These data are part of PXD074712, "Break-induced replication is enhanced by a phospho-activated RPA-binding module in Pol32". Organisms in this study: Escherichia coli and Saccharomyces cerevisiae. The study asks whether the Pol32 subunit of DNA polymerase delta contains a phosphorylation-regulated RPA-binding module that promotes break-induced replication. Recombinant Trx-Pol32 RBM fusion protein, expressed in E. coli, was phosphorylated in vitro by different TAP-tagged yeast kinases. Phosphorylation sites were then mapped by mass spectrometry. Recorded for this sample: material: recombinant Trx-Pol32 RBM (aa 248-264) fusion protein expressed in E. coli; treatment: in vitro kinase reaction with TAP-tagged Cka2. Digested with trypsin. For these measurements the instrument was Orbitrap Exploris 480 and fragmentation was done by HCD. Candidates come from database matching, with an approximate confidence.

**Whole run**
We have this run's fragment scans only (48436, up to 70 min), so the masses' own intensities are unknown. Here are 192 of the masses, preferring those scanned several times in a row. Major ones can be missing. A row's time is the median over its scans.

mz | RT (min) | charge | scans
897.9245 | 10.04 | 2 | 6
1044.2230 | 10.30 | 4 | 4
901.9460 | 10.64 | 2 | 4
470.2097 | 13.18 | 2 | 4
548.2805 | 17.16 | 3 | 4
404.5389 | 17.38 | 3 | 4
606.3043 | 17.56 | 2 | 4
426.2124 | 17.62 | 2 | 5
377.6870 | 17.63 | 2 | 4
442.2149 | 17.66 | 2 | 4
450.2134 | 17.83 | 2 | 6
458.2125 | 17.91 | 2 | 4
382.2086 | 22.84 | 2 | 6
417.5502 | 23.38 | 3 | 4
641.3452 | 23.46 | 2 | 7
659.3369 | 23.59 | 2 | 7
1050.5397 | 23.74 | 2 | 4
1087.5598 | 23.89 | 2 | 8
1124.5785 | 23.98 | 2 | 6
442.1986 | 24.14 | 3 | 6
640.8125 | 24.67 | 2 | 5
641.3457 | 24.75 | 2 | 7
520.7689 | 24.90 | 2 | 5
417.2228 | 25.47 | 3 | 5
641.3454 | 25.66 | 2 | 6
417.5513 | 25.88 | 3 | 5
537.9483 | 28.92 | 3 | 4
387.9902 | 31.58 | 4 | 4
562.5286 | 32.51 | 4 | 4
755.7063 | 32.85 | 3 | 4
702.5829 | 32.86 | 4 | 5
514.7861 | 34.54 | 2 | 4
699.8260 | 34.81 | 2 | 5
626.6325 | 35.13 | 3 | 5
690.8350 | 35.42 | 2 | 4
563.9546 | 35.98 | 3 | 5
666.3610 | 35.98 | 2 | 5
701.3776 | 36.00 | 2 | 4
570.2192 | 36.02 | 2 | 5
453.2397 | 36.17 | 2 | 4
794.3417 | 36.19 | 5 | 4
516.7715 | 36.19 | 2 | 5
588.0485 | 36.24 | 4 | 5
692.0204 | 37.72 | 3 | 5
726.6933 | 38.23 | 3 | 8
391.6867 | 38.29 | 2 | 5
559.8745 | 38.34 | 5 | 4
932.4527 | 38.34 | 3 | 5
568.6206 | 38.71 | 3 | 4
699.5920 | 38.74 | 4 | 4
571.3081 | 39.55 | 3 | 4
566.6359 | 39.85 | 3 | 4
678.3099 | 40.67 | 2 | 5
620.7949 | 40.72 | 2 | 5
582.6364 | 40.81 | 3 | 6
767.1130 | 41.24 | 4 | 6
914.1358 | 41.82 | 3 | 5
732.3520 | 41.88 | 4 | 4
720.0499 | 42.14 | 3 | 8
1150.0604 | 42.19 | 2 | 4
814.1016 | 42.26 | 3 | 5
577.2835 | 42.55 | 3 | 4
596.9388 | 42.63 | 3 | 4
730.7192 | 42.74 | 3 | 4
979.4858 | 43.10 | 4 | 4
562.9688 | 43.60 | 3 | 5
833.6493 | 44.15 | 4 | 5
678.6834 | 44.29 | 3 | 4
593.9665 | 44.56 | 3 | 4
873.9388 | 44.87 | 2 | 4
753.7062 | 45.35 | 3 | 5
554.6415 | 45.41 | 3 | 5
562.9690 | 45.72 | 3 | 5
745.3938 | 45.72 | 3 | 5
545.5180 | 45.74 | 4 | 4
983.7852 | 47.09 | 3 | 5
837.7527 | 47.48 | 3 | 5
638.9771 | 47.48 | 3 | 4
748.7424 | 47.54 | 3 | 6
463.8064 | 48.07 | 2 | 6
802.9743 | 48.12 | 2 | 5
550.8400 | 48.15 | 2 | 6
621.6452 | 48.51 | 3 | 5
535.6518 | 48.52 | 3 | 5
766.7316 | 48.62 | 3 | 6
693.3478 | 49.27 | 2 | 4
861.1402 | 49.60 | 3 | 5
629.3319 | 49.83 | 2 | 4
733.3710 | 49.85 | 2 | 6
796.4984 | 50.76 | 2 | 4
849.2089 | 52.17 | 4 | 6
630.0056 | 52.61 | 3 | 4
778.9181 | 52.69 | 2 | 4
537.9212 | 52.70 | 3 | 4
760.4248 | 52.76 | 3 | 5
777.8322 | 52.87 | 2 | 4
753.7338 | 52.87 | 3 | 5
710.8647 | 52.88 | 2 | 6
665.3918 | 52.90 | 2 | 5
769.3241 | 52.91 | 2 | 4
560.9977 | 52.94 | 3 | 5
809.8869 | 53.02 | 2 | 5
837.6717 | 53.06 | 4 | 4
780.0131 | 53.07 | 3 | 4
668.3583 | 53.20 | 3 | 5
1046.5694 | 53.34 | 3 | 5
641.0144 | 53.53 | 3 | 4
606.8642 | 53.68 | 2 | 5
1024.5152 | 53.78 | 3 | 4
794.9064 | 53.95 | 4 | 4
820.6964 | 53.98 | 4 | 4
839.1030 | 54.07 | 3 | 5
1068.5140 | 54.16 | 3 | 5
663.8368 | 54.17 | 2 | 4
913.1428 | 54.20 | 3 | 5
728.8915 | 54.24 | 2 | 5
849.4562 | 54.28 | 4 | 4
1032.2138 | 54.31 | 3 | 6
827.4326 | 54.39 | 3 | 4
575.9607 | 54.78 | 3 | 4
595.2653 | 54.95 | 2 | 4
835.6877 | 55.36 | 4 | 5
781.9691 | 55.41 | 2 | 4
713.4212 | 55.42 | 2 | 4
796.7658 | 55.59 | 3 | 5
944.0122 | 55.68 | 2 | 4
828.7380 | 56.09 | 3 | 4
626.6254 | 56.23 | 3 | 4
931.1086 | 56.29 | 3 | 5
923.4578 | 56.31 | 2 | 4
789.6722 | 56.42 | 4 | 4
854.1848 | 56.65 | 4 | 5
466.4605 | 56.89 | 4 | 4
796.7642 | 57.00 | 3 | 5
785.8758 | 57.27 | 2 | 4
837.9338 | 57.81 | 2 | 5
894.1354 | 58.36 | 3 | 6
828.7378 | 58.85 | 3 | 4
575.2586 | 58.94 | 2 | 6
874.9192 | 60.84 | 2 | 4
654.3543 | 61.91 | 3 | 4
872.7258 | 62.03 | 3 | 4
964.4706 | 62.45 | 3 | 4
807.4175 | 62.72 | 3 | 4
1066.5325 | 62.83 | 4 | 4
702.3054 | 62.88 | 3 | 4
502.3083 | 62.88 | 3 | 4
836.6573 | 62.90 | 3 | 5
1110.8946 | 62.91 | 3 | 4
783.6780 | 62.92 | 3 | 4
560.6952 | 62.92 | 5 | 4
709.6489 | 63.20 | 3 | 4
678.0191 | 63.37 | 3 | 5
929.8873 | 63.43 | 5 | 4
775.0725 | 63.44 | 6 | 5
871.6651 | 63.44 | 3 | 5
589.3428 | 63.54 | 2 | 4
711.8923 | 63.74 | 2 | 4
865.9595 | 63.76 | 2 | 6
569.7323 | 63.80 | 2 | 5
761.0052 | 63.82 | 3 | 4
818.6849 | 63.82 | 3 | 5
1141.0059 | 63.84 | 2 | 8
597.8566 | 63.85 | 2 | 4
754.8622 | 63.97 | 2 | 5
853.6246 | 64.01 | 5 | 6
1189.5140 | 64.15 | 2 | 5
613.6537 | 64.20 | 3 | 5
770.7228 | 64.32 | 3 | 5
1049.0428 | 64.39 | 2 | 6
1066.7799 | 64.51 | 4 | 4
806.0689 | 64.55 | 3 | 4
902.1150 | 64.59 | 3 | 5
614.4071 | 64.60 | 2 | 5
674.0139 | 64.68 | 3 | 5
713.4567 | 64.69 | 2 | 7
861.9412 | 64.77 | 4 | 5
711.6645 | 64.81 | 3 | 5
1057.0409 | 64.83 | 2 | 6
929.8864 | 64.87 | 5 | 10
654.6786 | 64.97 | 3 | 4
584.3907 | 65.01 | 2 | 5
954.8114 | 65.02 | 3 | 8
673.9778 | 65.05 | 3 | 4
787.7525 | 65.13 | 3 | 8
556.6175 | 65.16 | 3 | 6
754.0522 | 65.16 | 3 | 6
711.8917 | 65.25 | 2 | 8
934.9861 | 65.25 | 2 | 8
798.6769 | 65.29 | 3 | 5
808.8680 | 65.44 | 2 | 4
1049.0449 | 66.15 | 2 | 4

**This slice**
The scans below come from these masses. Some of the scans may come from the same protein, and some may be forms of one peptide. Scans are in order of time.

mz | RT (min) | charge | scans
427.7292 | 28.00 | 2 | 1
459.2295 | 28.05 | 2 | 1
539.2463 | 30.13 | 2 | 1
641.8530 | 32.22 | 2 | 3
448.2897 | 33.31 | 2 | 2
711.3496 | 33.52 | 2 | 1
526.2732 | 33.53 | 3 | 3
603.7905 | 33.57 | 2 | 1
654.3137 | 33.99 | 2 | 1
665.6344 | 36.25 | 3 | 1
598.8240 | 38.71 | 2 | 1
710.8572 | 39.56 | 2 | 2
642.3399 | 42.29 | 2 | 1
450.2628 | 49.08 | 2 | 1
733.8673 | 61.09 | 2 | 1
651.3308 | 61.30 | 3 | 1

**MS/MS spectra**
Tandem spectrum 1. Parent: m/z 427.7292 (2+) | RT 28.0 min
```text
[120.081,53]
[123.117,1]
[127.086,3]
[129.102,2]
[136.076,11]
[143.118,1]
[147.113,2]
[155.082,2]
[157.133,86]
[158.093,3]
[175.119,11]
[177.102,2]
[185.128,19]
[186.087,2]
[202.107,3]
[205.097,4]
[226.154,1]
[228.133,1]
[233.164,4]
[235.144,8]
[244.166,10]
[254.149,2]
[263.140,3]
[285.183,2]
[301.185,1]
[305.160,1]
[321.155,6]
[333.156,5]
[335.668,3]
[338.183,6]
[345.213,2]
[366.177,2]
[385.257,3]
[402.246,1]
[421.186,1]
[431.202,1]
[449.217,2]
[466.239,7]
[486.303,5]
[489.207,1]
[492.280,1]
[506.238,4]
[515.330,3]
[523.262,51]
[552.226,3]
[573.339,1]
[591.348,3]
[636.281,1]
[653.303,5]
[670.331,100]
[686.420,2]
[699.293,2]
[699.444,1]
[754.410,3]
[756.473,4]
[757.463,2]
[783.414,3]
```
Ranked matches:
  ALFGQYR 99%
What each peak is: 175.119 is y1; 338.183 is y2; 466.239 is y3; 523.262 is y4; 670.331 is y5; 335.668 is y5(2+); 783.414 is y6; 185.128 is b2; 158.093 is y1-NH3; 321.155 is y2-NH3; 449.217 is y3-NH3; 506.238 is y4-NH3; 653.303 is y5-NH3; 157.133 is a2; 177.102 is internal FG-CO; 186.087 is internal GQ; 205.097 is internal FG; 333.156 is internal FGQ; 120.081 is imm. F; 136.076 is imm. Y

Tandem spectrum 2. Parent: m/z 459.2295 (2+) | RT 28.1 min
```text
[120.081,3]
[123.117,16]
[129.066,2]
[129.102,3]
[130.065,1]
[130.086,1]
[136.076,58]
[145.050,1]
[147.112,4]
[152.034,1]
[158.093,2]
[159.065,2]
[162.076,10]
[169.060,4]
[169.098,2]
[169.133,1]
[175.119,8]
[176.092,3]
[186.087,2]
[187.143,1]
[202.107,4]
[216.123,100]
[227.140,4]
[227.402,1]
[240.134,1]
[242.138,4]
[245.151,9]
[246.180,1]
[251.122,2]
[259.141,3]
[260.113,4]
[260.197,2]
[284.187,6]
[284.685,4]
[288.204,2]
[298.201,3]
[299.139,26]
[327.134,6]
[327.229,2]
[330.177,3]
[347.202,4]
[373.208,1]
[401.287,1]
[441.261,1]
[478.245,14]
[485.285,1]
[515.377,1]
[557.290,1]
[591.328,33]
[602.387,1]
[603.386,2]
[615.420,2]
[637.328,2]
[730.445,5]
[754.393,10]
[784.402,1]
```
Ranked matches:
  YYLMATR 99%
What each peak is: 175.119 is y1; 347.202 is y3; 478.245 is y4; 591.328 is y5; 754.393 is y6; 327.134 is b2; 158.093 is y1-NH3; 259.141 is y2-NH3; 330.177 is y3-NH3; 299.139 is a2; 136.076 is imm. Y

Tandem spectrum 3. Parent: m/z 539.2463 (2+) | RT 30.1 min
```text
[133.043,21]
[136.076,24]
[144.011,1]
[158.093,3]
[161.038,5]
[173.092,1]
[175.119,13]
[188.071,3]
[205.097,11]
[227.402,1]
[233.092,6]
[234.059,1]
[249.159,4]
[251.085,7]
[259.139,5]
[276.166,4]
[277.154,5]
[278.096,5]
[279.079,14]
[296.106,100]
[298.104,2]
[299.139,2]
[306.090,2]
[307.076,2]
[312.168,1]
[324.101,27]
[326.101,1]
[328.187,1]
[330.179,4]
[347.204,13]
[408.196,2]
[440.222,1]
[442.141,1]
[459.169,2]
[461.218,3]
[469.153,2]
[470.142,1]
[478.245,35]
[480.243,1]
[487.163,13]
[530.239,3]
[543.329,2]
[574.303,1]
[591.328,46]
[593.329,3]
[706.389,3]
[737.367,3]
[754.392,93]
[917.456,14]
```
Compared with scan 2, this peptide measures about 160.03 Da heavier. Recurring here: that scan's y1, y3, y4, y5 and y6. Shifted by that mass: that scan's b2 to 487.163 (b3 here).
Ranked matches:
  C[Carbamidomethyl]YYLMATR 99%
What each peak is: 175.119 is y1; 276.166 is y2; 347.204 is y3; 478.245 is y4; 591.328 is y5; 754.392 is y6; 917.456 is y7; 324.101 is b2; 487.163 is b3; 158.093 is y1-NH3; 259.139 is y2-NH3; 330.179 is y3-NH3; 461.218 is y4-NH3; 574.303 is y5-NH3; 737.367 is y6-NH3; 306.090 is b2-H2O; 469.153 is b3-H2O; 133.043 is a1; 296.106 is a2; 459.169 is a3; 530.239 is precursor-H2O(2+); 173.092 is internal AT; 249.159 is internal YL-CO; 277.154 is internal YL; 408.196 is internal YLM; 136.076 is imm. Y

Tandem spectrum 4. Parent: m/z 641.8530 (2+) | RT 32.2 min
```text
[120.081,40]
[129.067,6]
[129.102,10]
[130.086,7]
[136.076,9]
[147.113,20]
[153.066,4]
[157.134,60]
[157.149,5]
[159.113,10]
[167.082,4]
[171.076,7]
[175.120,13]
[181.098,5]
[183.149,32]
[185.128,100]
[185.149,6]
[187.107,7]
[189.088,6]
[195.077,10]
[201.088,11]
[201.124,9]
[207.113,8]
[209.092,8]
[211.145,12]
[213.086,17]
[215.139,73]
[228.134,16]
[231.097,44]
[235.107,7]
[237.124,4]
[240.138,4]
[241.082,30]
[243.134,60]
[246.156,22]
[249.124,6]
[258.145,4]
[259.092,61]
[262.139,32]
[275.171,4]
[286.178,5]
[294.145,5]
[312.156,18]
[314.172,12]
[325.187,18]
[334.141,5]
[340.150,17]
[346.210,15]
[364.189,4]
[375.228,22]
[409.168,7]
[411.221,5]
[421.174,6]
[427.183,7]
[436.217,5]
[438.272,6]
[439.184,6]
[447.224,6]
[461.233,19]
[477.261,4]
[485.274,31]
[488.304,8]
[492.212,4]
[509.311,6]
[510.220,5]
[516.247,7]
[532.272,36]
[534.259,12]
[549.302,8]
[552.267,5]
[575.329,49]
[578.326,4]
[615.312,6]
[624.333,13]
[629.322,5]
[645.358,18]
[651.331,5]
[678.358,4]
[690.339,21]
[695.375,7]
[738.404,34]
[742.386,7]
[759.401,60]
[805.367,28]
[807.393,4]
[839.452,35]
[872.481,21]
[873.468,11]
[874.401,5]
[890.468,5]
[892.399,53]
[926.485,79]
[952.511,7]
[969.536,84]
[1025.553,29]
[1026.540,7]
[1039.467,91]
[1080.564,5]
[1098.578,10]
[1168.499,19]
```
Ranked matches:
  LAEPINLADAQK 99%
What each peak is: 147.113 is y1; 275.171 is y2; 346.210 is y3; 461.233 is y4; 532.272 is y5; 645.358 is y6; 759.401 is y7; 872.481 is y8; 969.536 is y9; 485.274 is y9(2+); 1098.578 is y10; 185.128 is b2; 314.172 is b3; 411.221 is b4; 129.102 is y1-H2O; 130.086 is y1-NH3; 258.145 is y2-NH3; 952.511 is y9-NH3; 1080.564 is y10-H2O; 157.134 is a2; 286.178 is a3; 325.187 is internal PIN; 438.272 is internal PINL; 509.311 is internal PINLA; 624.333 is internal PINLAD

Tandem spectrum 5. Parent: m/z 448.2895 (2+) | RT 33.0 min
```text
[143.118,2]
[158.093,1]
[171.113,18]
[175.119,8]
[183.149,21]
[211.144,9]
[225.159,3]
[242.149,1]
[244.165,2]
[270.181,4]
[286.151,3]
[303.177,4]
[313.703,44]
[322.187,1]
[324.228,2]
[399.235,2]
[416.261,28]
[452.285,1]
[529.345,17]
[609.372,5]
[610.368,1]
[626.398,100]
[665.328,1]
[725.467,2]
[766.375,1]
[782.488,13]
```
Ranked matches:
  LGVPIIQR 99%
What each peak is: 175.119 is y1; 303.177 is y2; 416.261 is y3; 529.345 is y4; 626.398 is y5; 313.703 is y5(2+); 725.467 is y6; 782.488 is y7; 171.113 is b2; 270.181 is b3; 158.093 is y1-NH3; 286.151 is y2-NH3; 399.235 is y3-NH3; 609.372 is y5-NH3; 143.118 is a2; 183.149 is internal PI-CO; 211.144 is internal PI; 242.149 is internal IQ; 324.228 is internal PII; 452.285 is internal PIIQ

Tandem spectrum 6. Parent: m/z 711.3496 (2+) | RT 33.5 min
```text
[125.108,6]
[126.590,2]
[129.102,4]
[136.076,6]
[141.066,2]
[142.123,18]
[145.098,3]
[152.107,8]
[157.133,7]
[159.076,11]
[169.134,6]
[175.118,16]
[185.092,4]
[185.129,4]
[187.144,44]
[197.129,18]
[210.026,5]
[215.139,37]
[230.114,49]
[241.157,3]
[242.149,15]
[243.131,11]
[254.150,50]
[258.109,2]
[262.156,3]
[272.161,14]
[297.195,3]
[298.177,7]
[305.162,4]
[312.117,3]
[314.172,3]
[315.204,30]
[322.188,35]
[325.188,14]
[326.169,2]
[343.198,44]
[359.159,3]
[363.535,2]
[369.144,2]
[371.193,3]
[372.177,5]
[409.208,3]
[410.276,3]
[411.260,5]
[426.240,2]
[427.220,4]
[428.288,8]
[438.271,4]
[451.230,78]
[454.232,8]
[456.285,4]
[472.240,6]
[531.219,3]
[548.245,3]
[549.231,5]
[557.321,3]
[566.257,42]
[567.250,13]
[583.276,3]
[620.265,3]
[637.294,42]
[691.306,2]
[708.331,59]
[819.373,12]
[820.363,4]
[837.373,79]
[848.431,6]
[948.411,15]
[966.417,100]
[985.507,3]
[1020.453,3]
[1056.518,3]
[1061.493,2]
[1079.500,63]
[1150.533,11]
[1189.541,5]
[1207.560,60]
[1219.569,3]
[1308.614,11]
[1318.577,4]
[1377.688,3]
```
Ranked matches:
  LTGALEEAAN[Deamidated]EFR 99%
What each peak is: 175.118 is y1; 322.188 is y2; 451.230 is y3; 566.257 is y4; 637.294 is y5; 708.331 is y6; 837.373 is y7; 966.417 is y8; 1079.500 is y9; 1150.533 is y10; 1207.560 is y11; 1308.614 is y12; 215.139 is b2; 272.161 is b3; 343.198 is b4; 456.285 is b5; 305.162 is y2-NH3; 548.245 is y4-H2O; 549.231 is y4-NH3; 620.265 is y5-NH3; 691.306 is y6-NH3; 948.411 is y8-H2O; 1061.493 is y9-H2O; 1189.541 is y11-H2O; 197.129 is b2-H2O; 254.150 is b3-H2O; 325.188 is b4-H2O; 438.271 is b5-H2O; 187.144 is a2; 315.204 is a4; 428.288 is a5; 141.066 is internal TG-H2O; 157.133 is internal AL-CO; 159.076 is internal TG; 185.129 is internal AL; 230.114 is internal TGA; 242.149 is internal GAL; 258.109 is internal AAN[Deamidated]; 314.172 is internal ALE; 371.193 is internal GALE; 372.177 is internal LEE

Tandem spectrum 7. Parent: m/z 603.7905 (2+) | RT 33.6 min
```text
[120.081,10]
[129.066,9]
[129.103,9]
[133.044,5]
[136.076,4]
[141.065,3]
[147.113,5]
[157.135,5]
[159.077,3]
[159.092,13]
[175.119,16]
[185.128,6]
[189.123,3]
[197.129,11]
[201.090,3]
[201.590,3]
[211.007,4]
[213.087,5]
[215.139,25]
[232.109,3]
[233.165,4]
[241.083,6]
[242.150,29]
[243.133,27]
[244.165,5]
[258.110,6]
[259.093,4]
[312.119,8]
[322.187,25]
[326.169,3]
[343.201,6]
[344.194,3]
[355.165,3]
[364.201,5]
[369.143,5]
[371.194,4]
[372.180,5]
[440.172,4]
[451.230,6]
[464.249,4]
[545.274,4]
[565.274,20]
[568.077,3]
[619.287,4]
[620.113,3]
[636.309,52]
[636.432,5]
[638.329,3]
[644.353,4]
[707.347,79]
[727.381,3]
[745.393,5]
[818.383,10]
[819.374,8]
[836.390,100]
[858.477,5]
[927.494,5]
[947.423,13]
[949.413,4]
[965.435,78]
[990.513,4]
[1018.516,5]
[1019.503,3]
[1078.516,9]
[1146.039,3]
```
Against scan 6, this peptide measures about 215.12 Da lighter. Shared peaks include scan 6's y1, y2 and y3.
Ranked matches:
  GALEEAANEFR 99%
What each peak is: 175.119 is y1; 322.187 is y2; 451.230 is y3; 565.274 is y4; 636.309 is y5; 707.347 is y6; 836.390 is y7; 965.435 is y8; 1078.516 is y9; 129.066 is b2; 242.150 is b3; 371.194 is b4; 619.287 is y5-NH3; 818.383 is y7-H2O; 947.423 is y8-H2O; 157.135 is internal AL-CO; 185.128 is internal AL; 215.139 is internal LE-CO; 241.083 is internal EE-H2O; 243.133 is internal LE; 259.093 is internal EE; 120.081 is imm. F

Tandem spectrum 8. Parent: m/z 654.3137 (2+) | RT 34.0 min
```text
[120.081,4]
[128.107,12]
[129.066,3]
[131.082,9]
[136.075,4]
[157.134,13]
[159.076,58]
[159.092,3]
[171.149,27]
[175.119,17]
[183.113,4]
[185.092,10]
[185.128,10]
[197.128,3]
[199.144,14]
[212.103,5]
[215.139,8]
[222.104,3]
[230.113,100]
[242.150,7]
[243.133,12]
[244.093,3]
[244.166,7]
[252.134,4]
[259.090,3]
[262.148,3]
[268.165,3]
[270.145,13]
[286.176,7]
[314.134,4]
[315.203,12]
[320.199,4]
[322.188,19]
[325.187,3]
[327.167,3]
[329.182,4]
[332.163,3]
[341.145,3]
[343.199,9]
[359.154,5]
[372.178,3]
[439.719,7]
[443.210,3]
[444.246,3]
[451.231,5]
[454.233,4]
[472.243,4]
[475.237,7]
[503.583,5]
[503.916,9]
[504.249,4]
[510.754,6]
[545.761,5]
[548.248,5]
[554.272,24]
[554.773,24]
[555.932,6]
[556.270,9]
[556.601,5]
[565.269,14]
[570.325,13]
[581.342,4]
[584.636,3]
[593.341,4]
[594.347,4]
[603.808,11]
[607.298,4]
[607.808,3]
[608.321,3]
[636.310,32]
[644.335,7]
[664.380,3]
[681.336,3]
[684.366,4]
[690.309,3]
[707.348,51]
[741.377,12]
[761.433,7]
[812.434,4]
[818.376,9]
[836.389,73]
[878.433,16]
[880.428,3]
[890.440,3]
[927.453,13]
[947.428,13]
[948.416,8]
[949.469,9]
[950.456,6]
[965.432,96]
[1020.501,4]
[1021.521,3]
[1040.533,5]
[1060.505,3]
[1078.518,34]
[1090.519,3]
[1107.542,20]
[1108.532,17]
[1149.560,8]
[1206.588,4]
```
Against scan 7, the neutral mass is about 101.05 Da heavier. Recurring here: scan 7's y2, y3, y4, y5, y6, y7, y8 and y9. Moved by the same mass: that scan's b2 to 230.113 (b3 here), b3 to 343.199 (b4 here), b4 to 472.243 (b5 here).
Ranked matches:
  TGALEEAANEFR 99%
What each peak is: 175.119 is y1; 322.188 is y2; 451.231 is y3; 565.269 is y4; 636.310 is y5; 707.348 is y6; 836.389 is y7; 965.432 is y8; 1078.518 is y9; 1149.560 is y10; 159.076 is b2; 230.113 is b3; 343.199 is b4; 472.243 is b5; 548.248 is y4-NH3; 818.376 is y7-H2O; 947.428 is y8-H2O; 1060.505 is y9-H2O; 212.103 is b3-H2O; 325.187 is b4-H2O; 454.233 is b5-H2O; 131.082 is a2; 315.203 is a4; 444.246 is a5; 129.066 is internal GA; 157.134 is internal AL-CO; 185.128 is internal AL; 215.139 is internal LE-CO; 242.150 is internal GAL; 243.133 is internal LE; 244.093 is internal NE; 372.178 is internal LEE; 443.210 is internal ALEE; 120.081 is imm. F

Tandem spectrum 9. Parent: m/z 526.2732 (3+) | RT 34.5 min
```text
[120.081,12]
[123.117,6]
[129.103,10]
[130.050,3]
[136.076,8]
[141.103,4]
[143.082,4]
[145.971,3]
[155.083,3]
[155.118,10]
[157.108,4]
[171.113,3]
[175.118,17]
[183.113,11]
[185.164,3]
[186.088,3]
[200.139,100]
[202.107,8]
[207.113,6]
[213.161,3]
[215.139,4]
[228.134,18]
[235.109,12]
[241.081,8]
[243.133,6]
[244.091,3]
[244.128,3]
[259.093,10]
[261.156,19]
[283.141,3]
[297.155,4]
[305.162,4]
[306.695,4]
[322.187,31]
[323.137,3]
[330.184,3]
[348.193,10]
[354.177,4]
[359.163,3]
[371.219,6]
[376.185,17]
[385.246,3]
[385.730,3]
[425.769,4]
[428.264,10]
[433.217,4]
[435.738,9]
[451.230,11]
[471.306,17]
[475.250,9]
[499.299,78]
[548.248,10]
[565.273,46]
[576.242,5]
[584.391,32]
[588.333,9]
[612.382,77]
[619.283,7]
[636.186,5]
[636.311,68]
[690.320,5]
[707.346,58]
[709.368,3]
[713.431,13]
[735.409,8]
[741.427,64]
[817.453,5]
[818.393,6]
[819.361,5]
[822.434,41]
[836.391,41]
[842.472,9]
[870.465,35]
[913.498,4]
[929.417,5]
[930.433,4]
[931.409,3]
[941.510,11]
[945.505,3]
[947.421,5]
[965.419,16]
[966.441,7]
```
Relative to scan 8, this peptide measures about 269.18 Da heavier. Shared peaks include scan 8's y1, y2, y3, y4, y5, y6 and y7. Moved by the same mass: that scan's b2 to 428.264 (b4 here), b3 to 499.299 (b5 here), b4 to 612.382 (b6 here), b5 to 741.427 (b7 here).
Ranked matches:
  RLTGALEEAANEFR 99%
What each peak is: 175.118 is y1; 322.187 is y2; 451.230 is y3; 565.273 is y4; 283.141 is y4(2+); 636.311 is y5; 707.346 is y6; 354.177 is y6(2+); 836.391 is y7; 428.264 is b4; 499.299 is b5; 612.382 is b6; 306.695 is b6(2+); 741.427 is b7; 371.219 is b7(2+); 870.465 is b8; 435.738 is b8(2+); 941.510 is b9; 157.108 is y1-H2O; 305.162 is y2-NH3; 433.217 is y3-H2O; 548.248 is y4-NH3; 619.283 is y5-NH3; 690.320 is y6-NH3; 819.361 is y7-NH3; 947.421 is y8-H2O; 471.306 is a5; 584.391 is a6; 713.431 is a7; 842.472 is a8; 143.082 is internal AA; 186.088 is internal AN; 215.139 is internal LT; 241.081 is internal EE-H2O; 243.133 is internal LE; 244.091 is internal NE; 259.093 is internal EE; 120.081 is imm. F

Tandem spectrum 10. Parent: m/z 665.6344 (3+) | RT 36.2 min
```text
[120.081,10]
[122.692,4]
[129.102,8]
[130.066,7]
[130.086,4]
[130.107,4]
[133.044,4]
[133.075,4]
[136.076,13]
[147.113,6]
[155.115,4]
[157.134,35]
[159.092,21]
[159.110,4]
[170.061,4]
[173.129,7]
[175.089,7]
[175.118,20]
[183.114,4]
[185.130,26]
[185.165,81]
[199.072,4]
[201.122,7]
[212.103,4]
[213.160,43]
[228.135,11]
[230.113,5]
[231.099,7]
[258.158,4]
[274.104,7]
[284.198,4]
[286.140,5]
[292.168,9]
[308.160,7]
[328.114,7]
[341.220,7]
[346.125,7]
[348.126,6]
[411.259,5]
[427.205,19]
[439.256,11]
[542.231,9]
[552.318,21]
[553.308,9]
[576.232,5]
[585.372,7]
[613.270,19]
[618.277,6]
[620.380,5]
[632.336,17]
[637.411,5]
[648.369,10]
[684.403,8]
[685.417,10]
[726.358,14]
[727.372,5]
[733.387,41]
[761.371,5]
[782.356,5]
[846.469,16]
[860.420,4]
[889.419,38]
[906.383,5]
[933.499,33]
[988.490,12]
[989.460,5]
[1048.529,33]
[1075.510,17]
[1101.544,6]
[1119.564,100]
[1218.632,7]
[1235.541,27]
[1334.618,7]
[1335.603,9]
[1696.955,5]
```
Ranked matches:
  LAMDTEVC[Carbamidomethyl]SVYLADHDR 99%
What each peak is: 175.118 is y1; 427.205 is y3; 542.231 is y4; 613.270 is y5; 726.358 is y6; 889.419 is y7; 988.490 is y8; 1075.510 is y9; 1235.541 is y10; 618.277 is y10(2+); 1334.618 is y11; 185.130 is b2; 157.134 is a2; 328.114 is internal DTE-H2O; 346.125 is internal DTE; 133.044 is imm. C(cam); 136.076 is imm. Y

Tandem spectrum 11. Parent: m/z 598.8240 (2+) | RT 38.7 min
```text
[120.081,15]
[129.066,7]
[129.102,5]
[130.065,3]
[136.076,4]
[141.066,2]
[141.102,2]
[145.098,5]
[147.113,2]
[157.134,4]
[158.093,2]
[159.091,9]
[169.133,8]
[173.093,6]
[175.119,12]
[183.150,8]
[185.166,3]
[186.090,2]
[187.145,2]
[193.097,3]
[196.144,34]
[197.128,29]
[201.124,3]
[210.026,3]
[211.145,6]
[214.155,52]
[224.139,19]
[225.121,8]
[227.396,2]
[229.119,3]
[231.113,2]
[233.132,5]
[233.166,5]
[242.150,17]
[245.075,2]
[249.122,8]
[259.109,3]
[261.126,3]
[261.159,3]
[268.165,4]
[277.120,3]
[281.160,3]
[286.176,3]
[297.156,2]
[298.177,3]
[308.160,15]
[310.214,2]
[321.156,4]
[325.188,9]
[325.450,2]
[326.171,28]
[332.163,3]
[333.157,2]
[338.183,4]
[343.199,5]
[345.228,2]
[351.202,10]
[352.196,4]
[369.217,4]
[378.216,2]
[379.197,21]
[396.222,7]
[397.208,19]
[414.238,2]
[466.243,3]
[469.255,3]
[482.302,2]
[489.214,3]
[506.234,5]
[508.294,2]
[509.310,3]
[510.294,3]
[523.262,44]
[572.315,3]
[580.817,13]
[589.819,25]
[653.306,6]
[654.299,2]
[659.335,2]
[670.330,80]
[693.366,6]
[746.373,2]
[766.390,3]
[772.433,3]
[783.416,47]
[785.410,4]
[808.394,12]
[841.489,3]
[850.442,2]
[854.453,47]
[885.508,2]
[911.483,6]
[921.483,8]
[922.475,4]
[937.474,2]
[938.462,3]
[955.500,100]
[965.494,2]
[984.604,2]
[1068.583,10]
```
Compared with scan 1, the neutral mass is about 342.19 Da heavier. Shared peaks include that scan's y1, y2, y3, y4, y5 and y6.
Ranked matches:
  QLTALFGQYR 99%
What each peak is: 175.119 is y1; 338.183 is y2; 466.243 is y3; 523.262 is y4; 670.330 is y5; 783.416 is y6; 854.453 is y7; 955.500 is y8; 1068.583 is y9; 242.150 is b2; 343.199 is b3; 414.238 is b4; 158.093 is y1-NH3; 321.156 is y2-NH3; 506.234 is y4-NH3; 653.306 is y5-NH3; 766.390 is y6-NH3; 224.139 is b2-H2O; 225.121 is b2-NH3; 325.188 is b3-H2O; 326.171 is b3-NH3; 396.222 is b4-H2O; 397.208 is b4-NH3; 509.310 is b5-H2O; 510.294 is b5-NH3; 214.155 is a2; 589.819 is precursor-H2O(2+); 145.098 is internal TA-CO; 173.093 is internal TA; 233.166 is internal LF-CO; 261.159 is internal LF; 268.165 is internal LTA-H2O; 286.176 is internal LTA; 333.157 is internal FGQ; 120.081 is imm. F; 136.076 is imm. Y

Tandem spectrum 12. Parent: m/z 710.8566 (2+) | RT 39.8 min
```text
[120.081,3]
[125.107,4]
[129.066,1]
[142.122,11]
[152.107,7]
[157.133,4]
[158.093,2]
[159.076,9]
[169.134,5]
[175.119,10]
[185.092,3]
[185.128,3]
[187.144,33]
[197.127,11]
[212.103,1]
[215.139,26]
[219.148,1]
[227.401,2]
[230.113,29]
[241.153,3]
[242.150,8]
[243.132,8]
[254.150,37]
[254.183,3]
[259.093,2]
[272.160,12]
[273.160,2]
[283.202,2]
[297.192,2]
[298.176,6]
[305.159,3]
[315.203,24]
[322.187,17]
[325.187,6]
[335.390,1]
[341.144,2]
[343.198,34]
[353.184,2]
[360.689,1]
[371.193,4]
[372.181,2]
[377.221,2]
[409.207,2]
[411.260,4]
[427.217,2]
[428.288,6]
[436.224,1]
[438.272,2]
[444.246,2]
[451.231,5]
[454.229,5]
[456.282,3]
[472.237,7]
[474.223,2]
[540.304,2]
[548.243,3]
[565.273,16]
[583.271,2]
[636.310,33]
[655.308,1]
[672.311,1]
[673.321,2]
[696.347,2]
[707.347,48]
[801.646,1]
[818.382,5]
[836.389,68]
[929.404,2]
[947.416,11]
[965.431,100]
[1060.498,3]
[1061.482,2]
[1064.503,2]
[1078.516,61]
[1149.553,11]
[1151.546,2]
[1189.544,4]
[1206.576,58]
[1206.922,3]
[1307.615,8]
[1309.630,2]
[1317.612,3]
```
Relative to scan 6, this peptide measures about 0.99 Da lighter. Recurring here: that scan's b2, b3, b4, b5, y1, y2 and y3. Shifted by that mass: scan 6's y4 to 565.273, y5 to 636.310, y6 to 707.347, y7 to 836.389, y8 to 965.431.
Ranked matches:
  LTGALEEAANEFR 99%
What each peak is: 175.119 is y1; 322.187 is y2; 451.231 is y3; 565.273 is y4; 636.310 is y5; 707.347 is y6; 836.389 is y7; 965.431 is y8; 1078.516 is y9; 1149.553 is y10; 1206.576 is y11; 1307.615 is y12; 215.139 is b2; 272.160 is b3; 343.198 is b4; 456.282 is b5; 158.093 is y1-NH3; 305.159 is y2-NH3; 548.243 is y4-NH3; 818.382 is y7-H2O; 947.416 is y8-H2O; 1060.498 is y9-H2O; 1061.482 is y9-NH3; 1189.544 is y11-NH3; 197.127 is b2-H2O; 254.150 is b3-H2O; 325.187 is b4-H2O; 438.272 is b5-H2O; 187.144 is a2; 315.203 is a4; 428.288 is a5; 129.066 is internal GA; 157.133 is internal AL-CO; 159.076 is internal TG; 185.128 is internal AL; 212.103 is internal TGA-H2O; 230.113 is internal TGA; 242.150 is internal GAL; 243.132 is internal LE; 259.093 is internal EE; 371.193 is internal GALE; 120.081 is imm. F

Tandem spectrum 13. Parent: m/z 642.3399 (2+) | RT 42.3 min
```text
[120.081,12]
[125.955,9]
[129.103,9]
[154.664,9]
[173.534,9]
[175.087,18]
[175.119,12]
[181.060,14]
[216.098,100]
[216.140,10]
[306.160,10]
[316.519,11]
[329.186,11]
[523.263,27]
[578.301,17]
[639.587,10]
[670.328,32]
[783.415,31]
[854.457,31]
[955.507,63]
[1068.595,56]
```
Compared with scan 11, the neutral mass is about 87.03 Da heavier. Shared peaks include scan 11's y1, y4, y5, y6, y7, y8 and y9. Moved by the same mass: scan 11's b2 to 329.186 (b3 here).
Ranked matches:
  SQLTALFGQYR 99%
What each peak is: 175.119 is y1; 523.263 is y4; 670.328 is y5; 783.415 is y6; 854.457 is y7; 955.507 is y8; 1068.595 is y9; 216.098 is b2; 329.186 is b3; 120.081 is imm. F

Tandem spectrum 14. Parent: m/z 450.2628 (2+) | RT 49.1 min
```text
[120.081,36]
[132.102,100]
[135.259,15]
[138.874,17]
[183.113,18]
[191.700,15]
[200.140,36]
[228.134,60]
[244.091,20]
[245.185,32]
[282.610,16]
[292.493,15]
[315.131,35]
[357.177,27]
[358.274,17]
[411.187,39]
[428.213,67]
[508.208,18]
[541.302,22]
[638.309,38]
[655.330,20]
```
Ranked matches:
  LNEALNIL 99%
What each peak is: 132.102 is y1; 245.185 is y2; 228.134 is b2; 357.177 is b3; 428.213 is b4; 541.302 is b5; 411.187 is b4-NH3; 638.309 is b6-NH3; 200.140 is a2; 244.091 is internal NE; 315.131 is internal NEA

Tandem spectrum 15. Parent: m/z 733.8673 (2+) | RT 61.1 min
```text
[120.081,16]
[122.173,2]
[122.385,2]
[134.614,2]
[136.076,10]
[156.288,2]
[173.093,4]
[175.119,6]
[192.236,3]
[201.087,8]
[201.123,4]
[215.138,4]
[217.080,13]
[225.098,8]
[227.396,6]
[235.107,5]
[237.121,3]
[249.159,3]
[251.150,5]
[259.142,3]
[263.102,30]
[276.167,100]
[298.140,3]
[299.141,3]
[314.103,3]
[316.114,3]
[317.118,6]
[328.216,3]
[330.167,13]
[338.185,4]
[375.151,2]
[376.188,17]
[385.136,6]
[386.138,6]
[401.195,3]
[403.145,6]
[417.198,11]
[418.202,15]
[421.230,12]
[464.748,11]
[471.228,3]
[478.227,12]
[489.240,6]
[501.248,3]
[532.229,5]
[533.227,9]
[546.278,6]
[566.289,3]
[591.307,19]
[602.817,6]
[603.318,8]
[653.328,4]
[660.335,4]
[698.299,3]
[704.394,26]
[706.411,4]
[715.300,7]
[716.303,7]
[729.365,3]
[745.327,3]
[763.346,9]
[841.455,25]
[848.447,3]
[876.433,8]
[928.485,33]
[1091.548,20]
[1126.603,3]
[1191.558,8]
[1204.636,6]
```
Ranked matches:
  FDLYSHLLSDTR 99%
What each peak is: 175.119 is y1; 276.167 is y2; 478.227 is y4; 591.307 is y5; 704.394 is y6; 841.455 is y7; 421.230 is y7(2+); 928.485 is y8; 464.748 is y8(2+); 1091.548 is y9; 546.278 is y9(2+); 1204.636 is y10; 602.817 is y10(2+); 660.335 is y11(2+); 263.102 is b2; 376.188 is b3; 763.346 is b6; 876.433 is b7; 1191.558 is b10; 259.142 is y2-NH3; 745.327 is b6-H2O; 235.107 is a2; 201.123 is internal LS; 225.098 is internal SH; 251.150 is internal HL; 338.185 is internal SHL; 417.198 is internal LSDT; 501.248 is internal LYSH; 120.081 is imm. F; 136.076 is imm. Y; 603.318 is y10(2+)+i

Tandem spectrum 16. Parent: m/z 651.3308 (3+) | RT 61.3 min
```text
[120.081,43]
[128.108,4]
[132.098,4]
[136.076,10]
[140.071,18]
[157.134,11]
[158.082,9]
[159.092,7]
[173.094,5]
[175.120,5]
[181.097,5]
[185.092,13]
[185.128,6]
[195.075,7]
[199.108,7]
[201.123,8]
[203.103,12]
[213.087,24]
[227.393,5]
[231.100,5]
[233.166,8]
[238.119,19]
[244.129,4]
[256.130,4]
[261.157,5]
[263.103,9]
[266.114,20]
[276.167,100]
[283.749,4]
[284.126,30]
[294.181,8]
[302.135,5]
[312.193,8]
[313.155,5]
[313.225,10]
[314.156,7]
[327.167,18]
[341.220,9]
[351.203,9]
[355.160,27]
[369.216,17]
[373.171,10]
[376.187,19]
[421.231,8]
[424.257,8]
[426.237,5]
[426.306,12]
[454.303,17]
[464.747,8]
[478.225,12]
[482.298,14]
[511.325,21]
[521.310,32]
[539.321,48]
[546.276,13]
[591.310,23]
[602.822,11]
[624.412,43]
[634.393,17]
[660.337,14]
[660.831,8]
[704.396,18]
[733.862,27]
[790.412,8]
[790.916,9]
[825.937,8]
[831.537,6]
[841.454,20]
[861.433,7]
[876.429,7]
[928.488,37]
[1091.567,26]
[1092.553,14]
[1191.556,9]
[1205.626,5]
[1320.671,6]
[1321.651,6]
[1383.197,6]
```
Compared with scan 15, the neutral mass is about 485.25 Da heavier. Shared peaks include scan 15's y7, y7(2+), y8, y8(2+), y9, y9(2+), y10(2+) and y11(2+). Moved by the same mass: that scan's b3 to 861.433 (b8 here).
Ranked matches:
  ETAAIFDLYSHLLSDTR 99%
What each peak is: 175.120 is y1; 276.167 is y2; 478.225 is y4; 591.310 is y5; 704.396 is y6; 841.454 is y7; 421.231 is y7(2+); 928.488 is y8; 464.747 is y8(2+); 1091.567 is y9; 546.276 is y9(2+); 602.822 is y10(2+); 660.337 is y11(2+); 733.862 is y12(2+); 790.412 is y13(2+); 825.937 is y14(2+); 231.100 is b2; 302.135 is b3; 373.171 is b4; 861.433 is b8; 213.087 is b2-H2O; 284.126 is b3-H2O; 355.160 is b4-H2O; 203.103 is a2; 157.134 is internal AI-CO; 173.094 is internal TA; 185.128 is internal AI; 201.123 is internal LS; 244.129 is internal TAA; 263.103 is internal FD; 376.187 is internal IFD; 120.081 is imm. F; 136.076 is imm. Y; 790.916 is y13(2+)+i

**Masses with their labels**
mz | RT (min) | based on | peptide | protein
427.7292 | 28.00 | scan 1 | ALFGQYR | ptsP
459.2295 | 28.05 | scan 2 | YYLMATR | ptsP
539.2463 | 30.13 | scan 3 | C[Carbamidomethyl]YYLMATR | ptsP
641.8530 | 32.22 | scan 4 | LAEPINLADAQK | ptsP
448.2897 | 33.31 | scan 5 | LGVPIIQR | ptsP
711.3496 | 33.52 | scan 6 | LTGALEEAAN[Deamidated]EFR | ptsP
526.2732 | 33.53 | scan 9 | RLTGALEEAANEFR | ptsP
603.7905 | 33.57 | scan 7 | GALEEAANEFR | ptsP
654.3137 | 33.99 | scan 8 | TGALEEAANEFR | ptsP
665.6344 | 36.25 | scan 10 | LAMDTEVC[Carbamidomethyl]SVYLADHDR | ptsP
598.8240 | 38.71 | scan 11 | QLTALFGQYR | ptsP
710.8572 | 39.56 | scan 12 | LTGALEEAANEFR | ptsP
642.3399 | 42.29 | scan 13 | SQLTALFGQYR | ptsP
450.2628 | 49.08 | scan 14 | LNEALNIL | ptsP
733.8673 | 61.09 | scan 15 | FDLYSHLLSDTR | ptsP
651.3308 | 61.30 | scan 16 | ETAAIFDLYSHLLSDTR | ptsP

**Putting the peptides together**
- Scans 1, 2, 3, 4, 5, 6, 7, 8, 9, 10, 11, 12, 13, 14, 15 and 16: 15 peptides of Phosphoenolpyruvate-dependent phosphotransferase system (ptsP, P37177). These scans cover residues 18-25, 31-47, 49-56, 81-92, 111-118, 157-167, 211-224 and 237-253 of its 748 residues.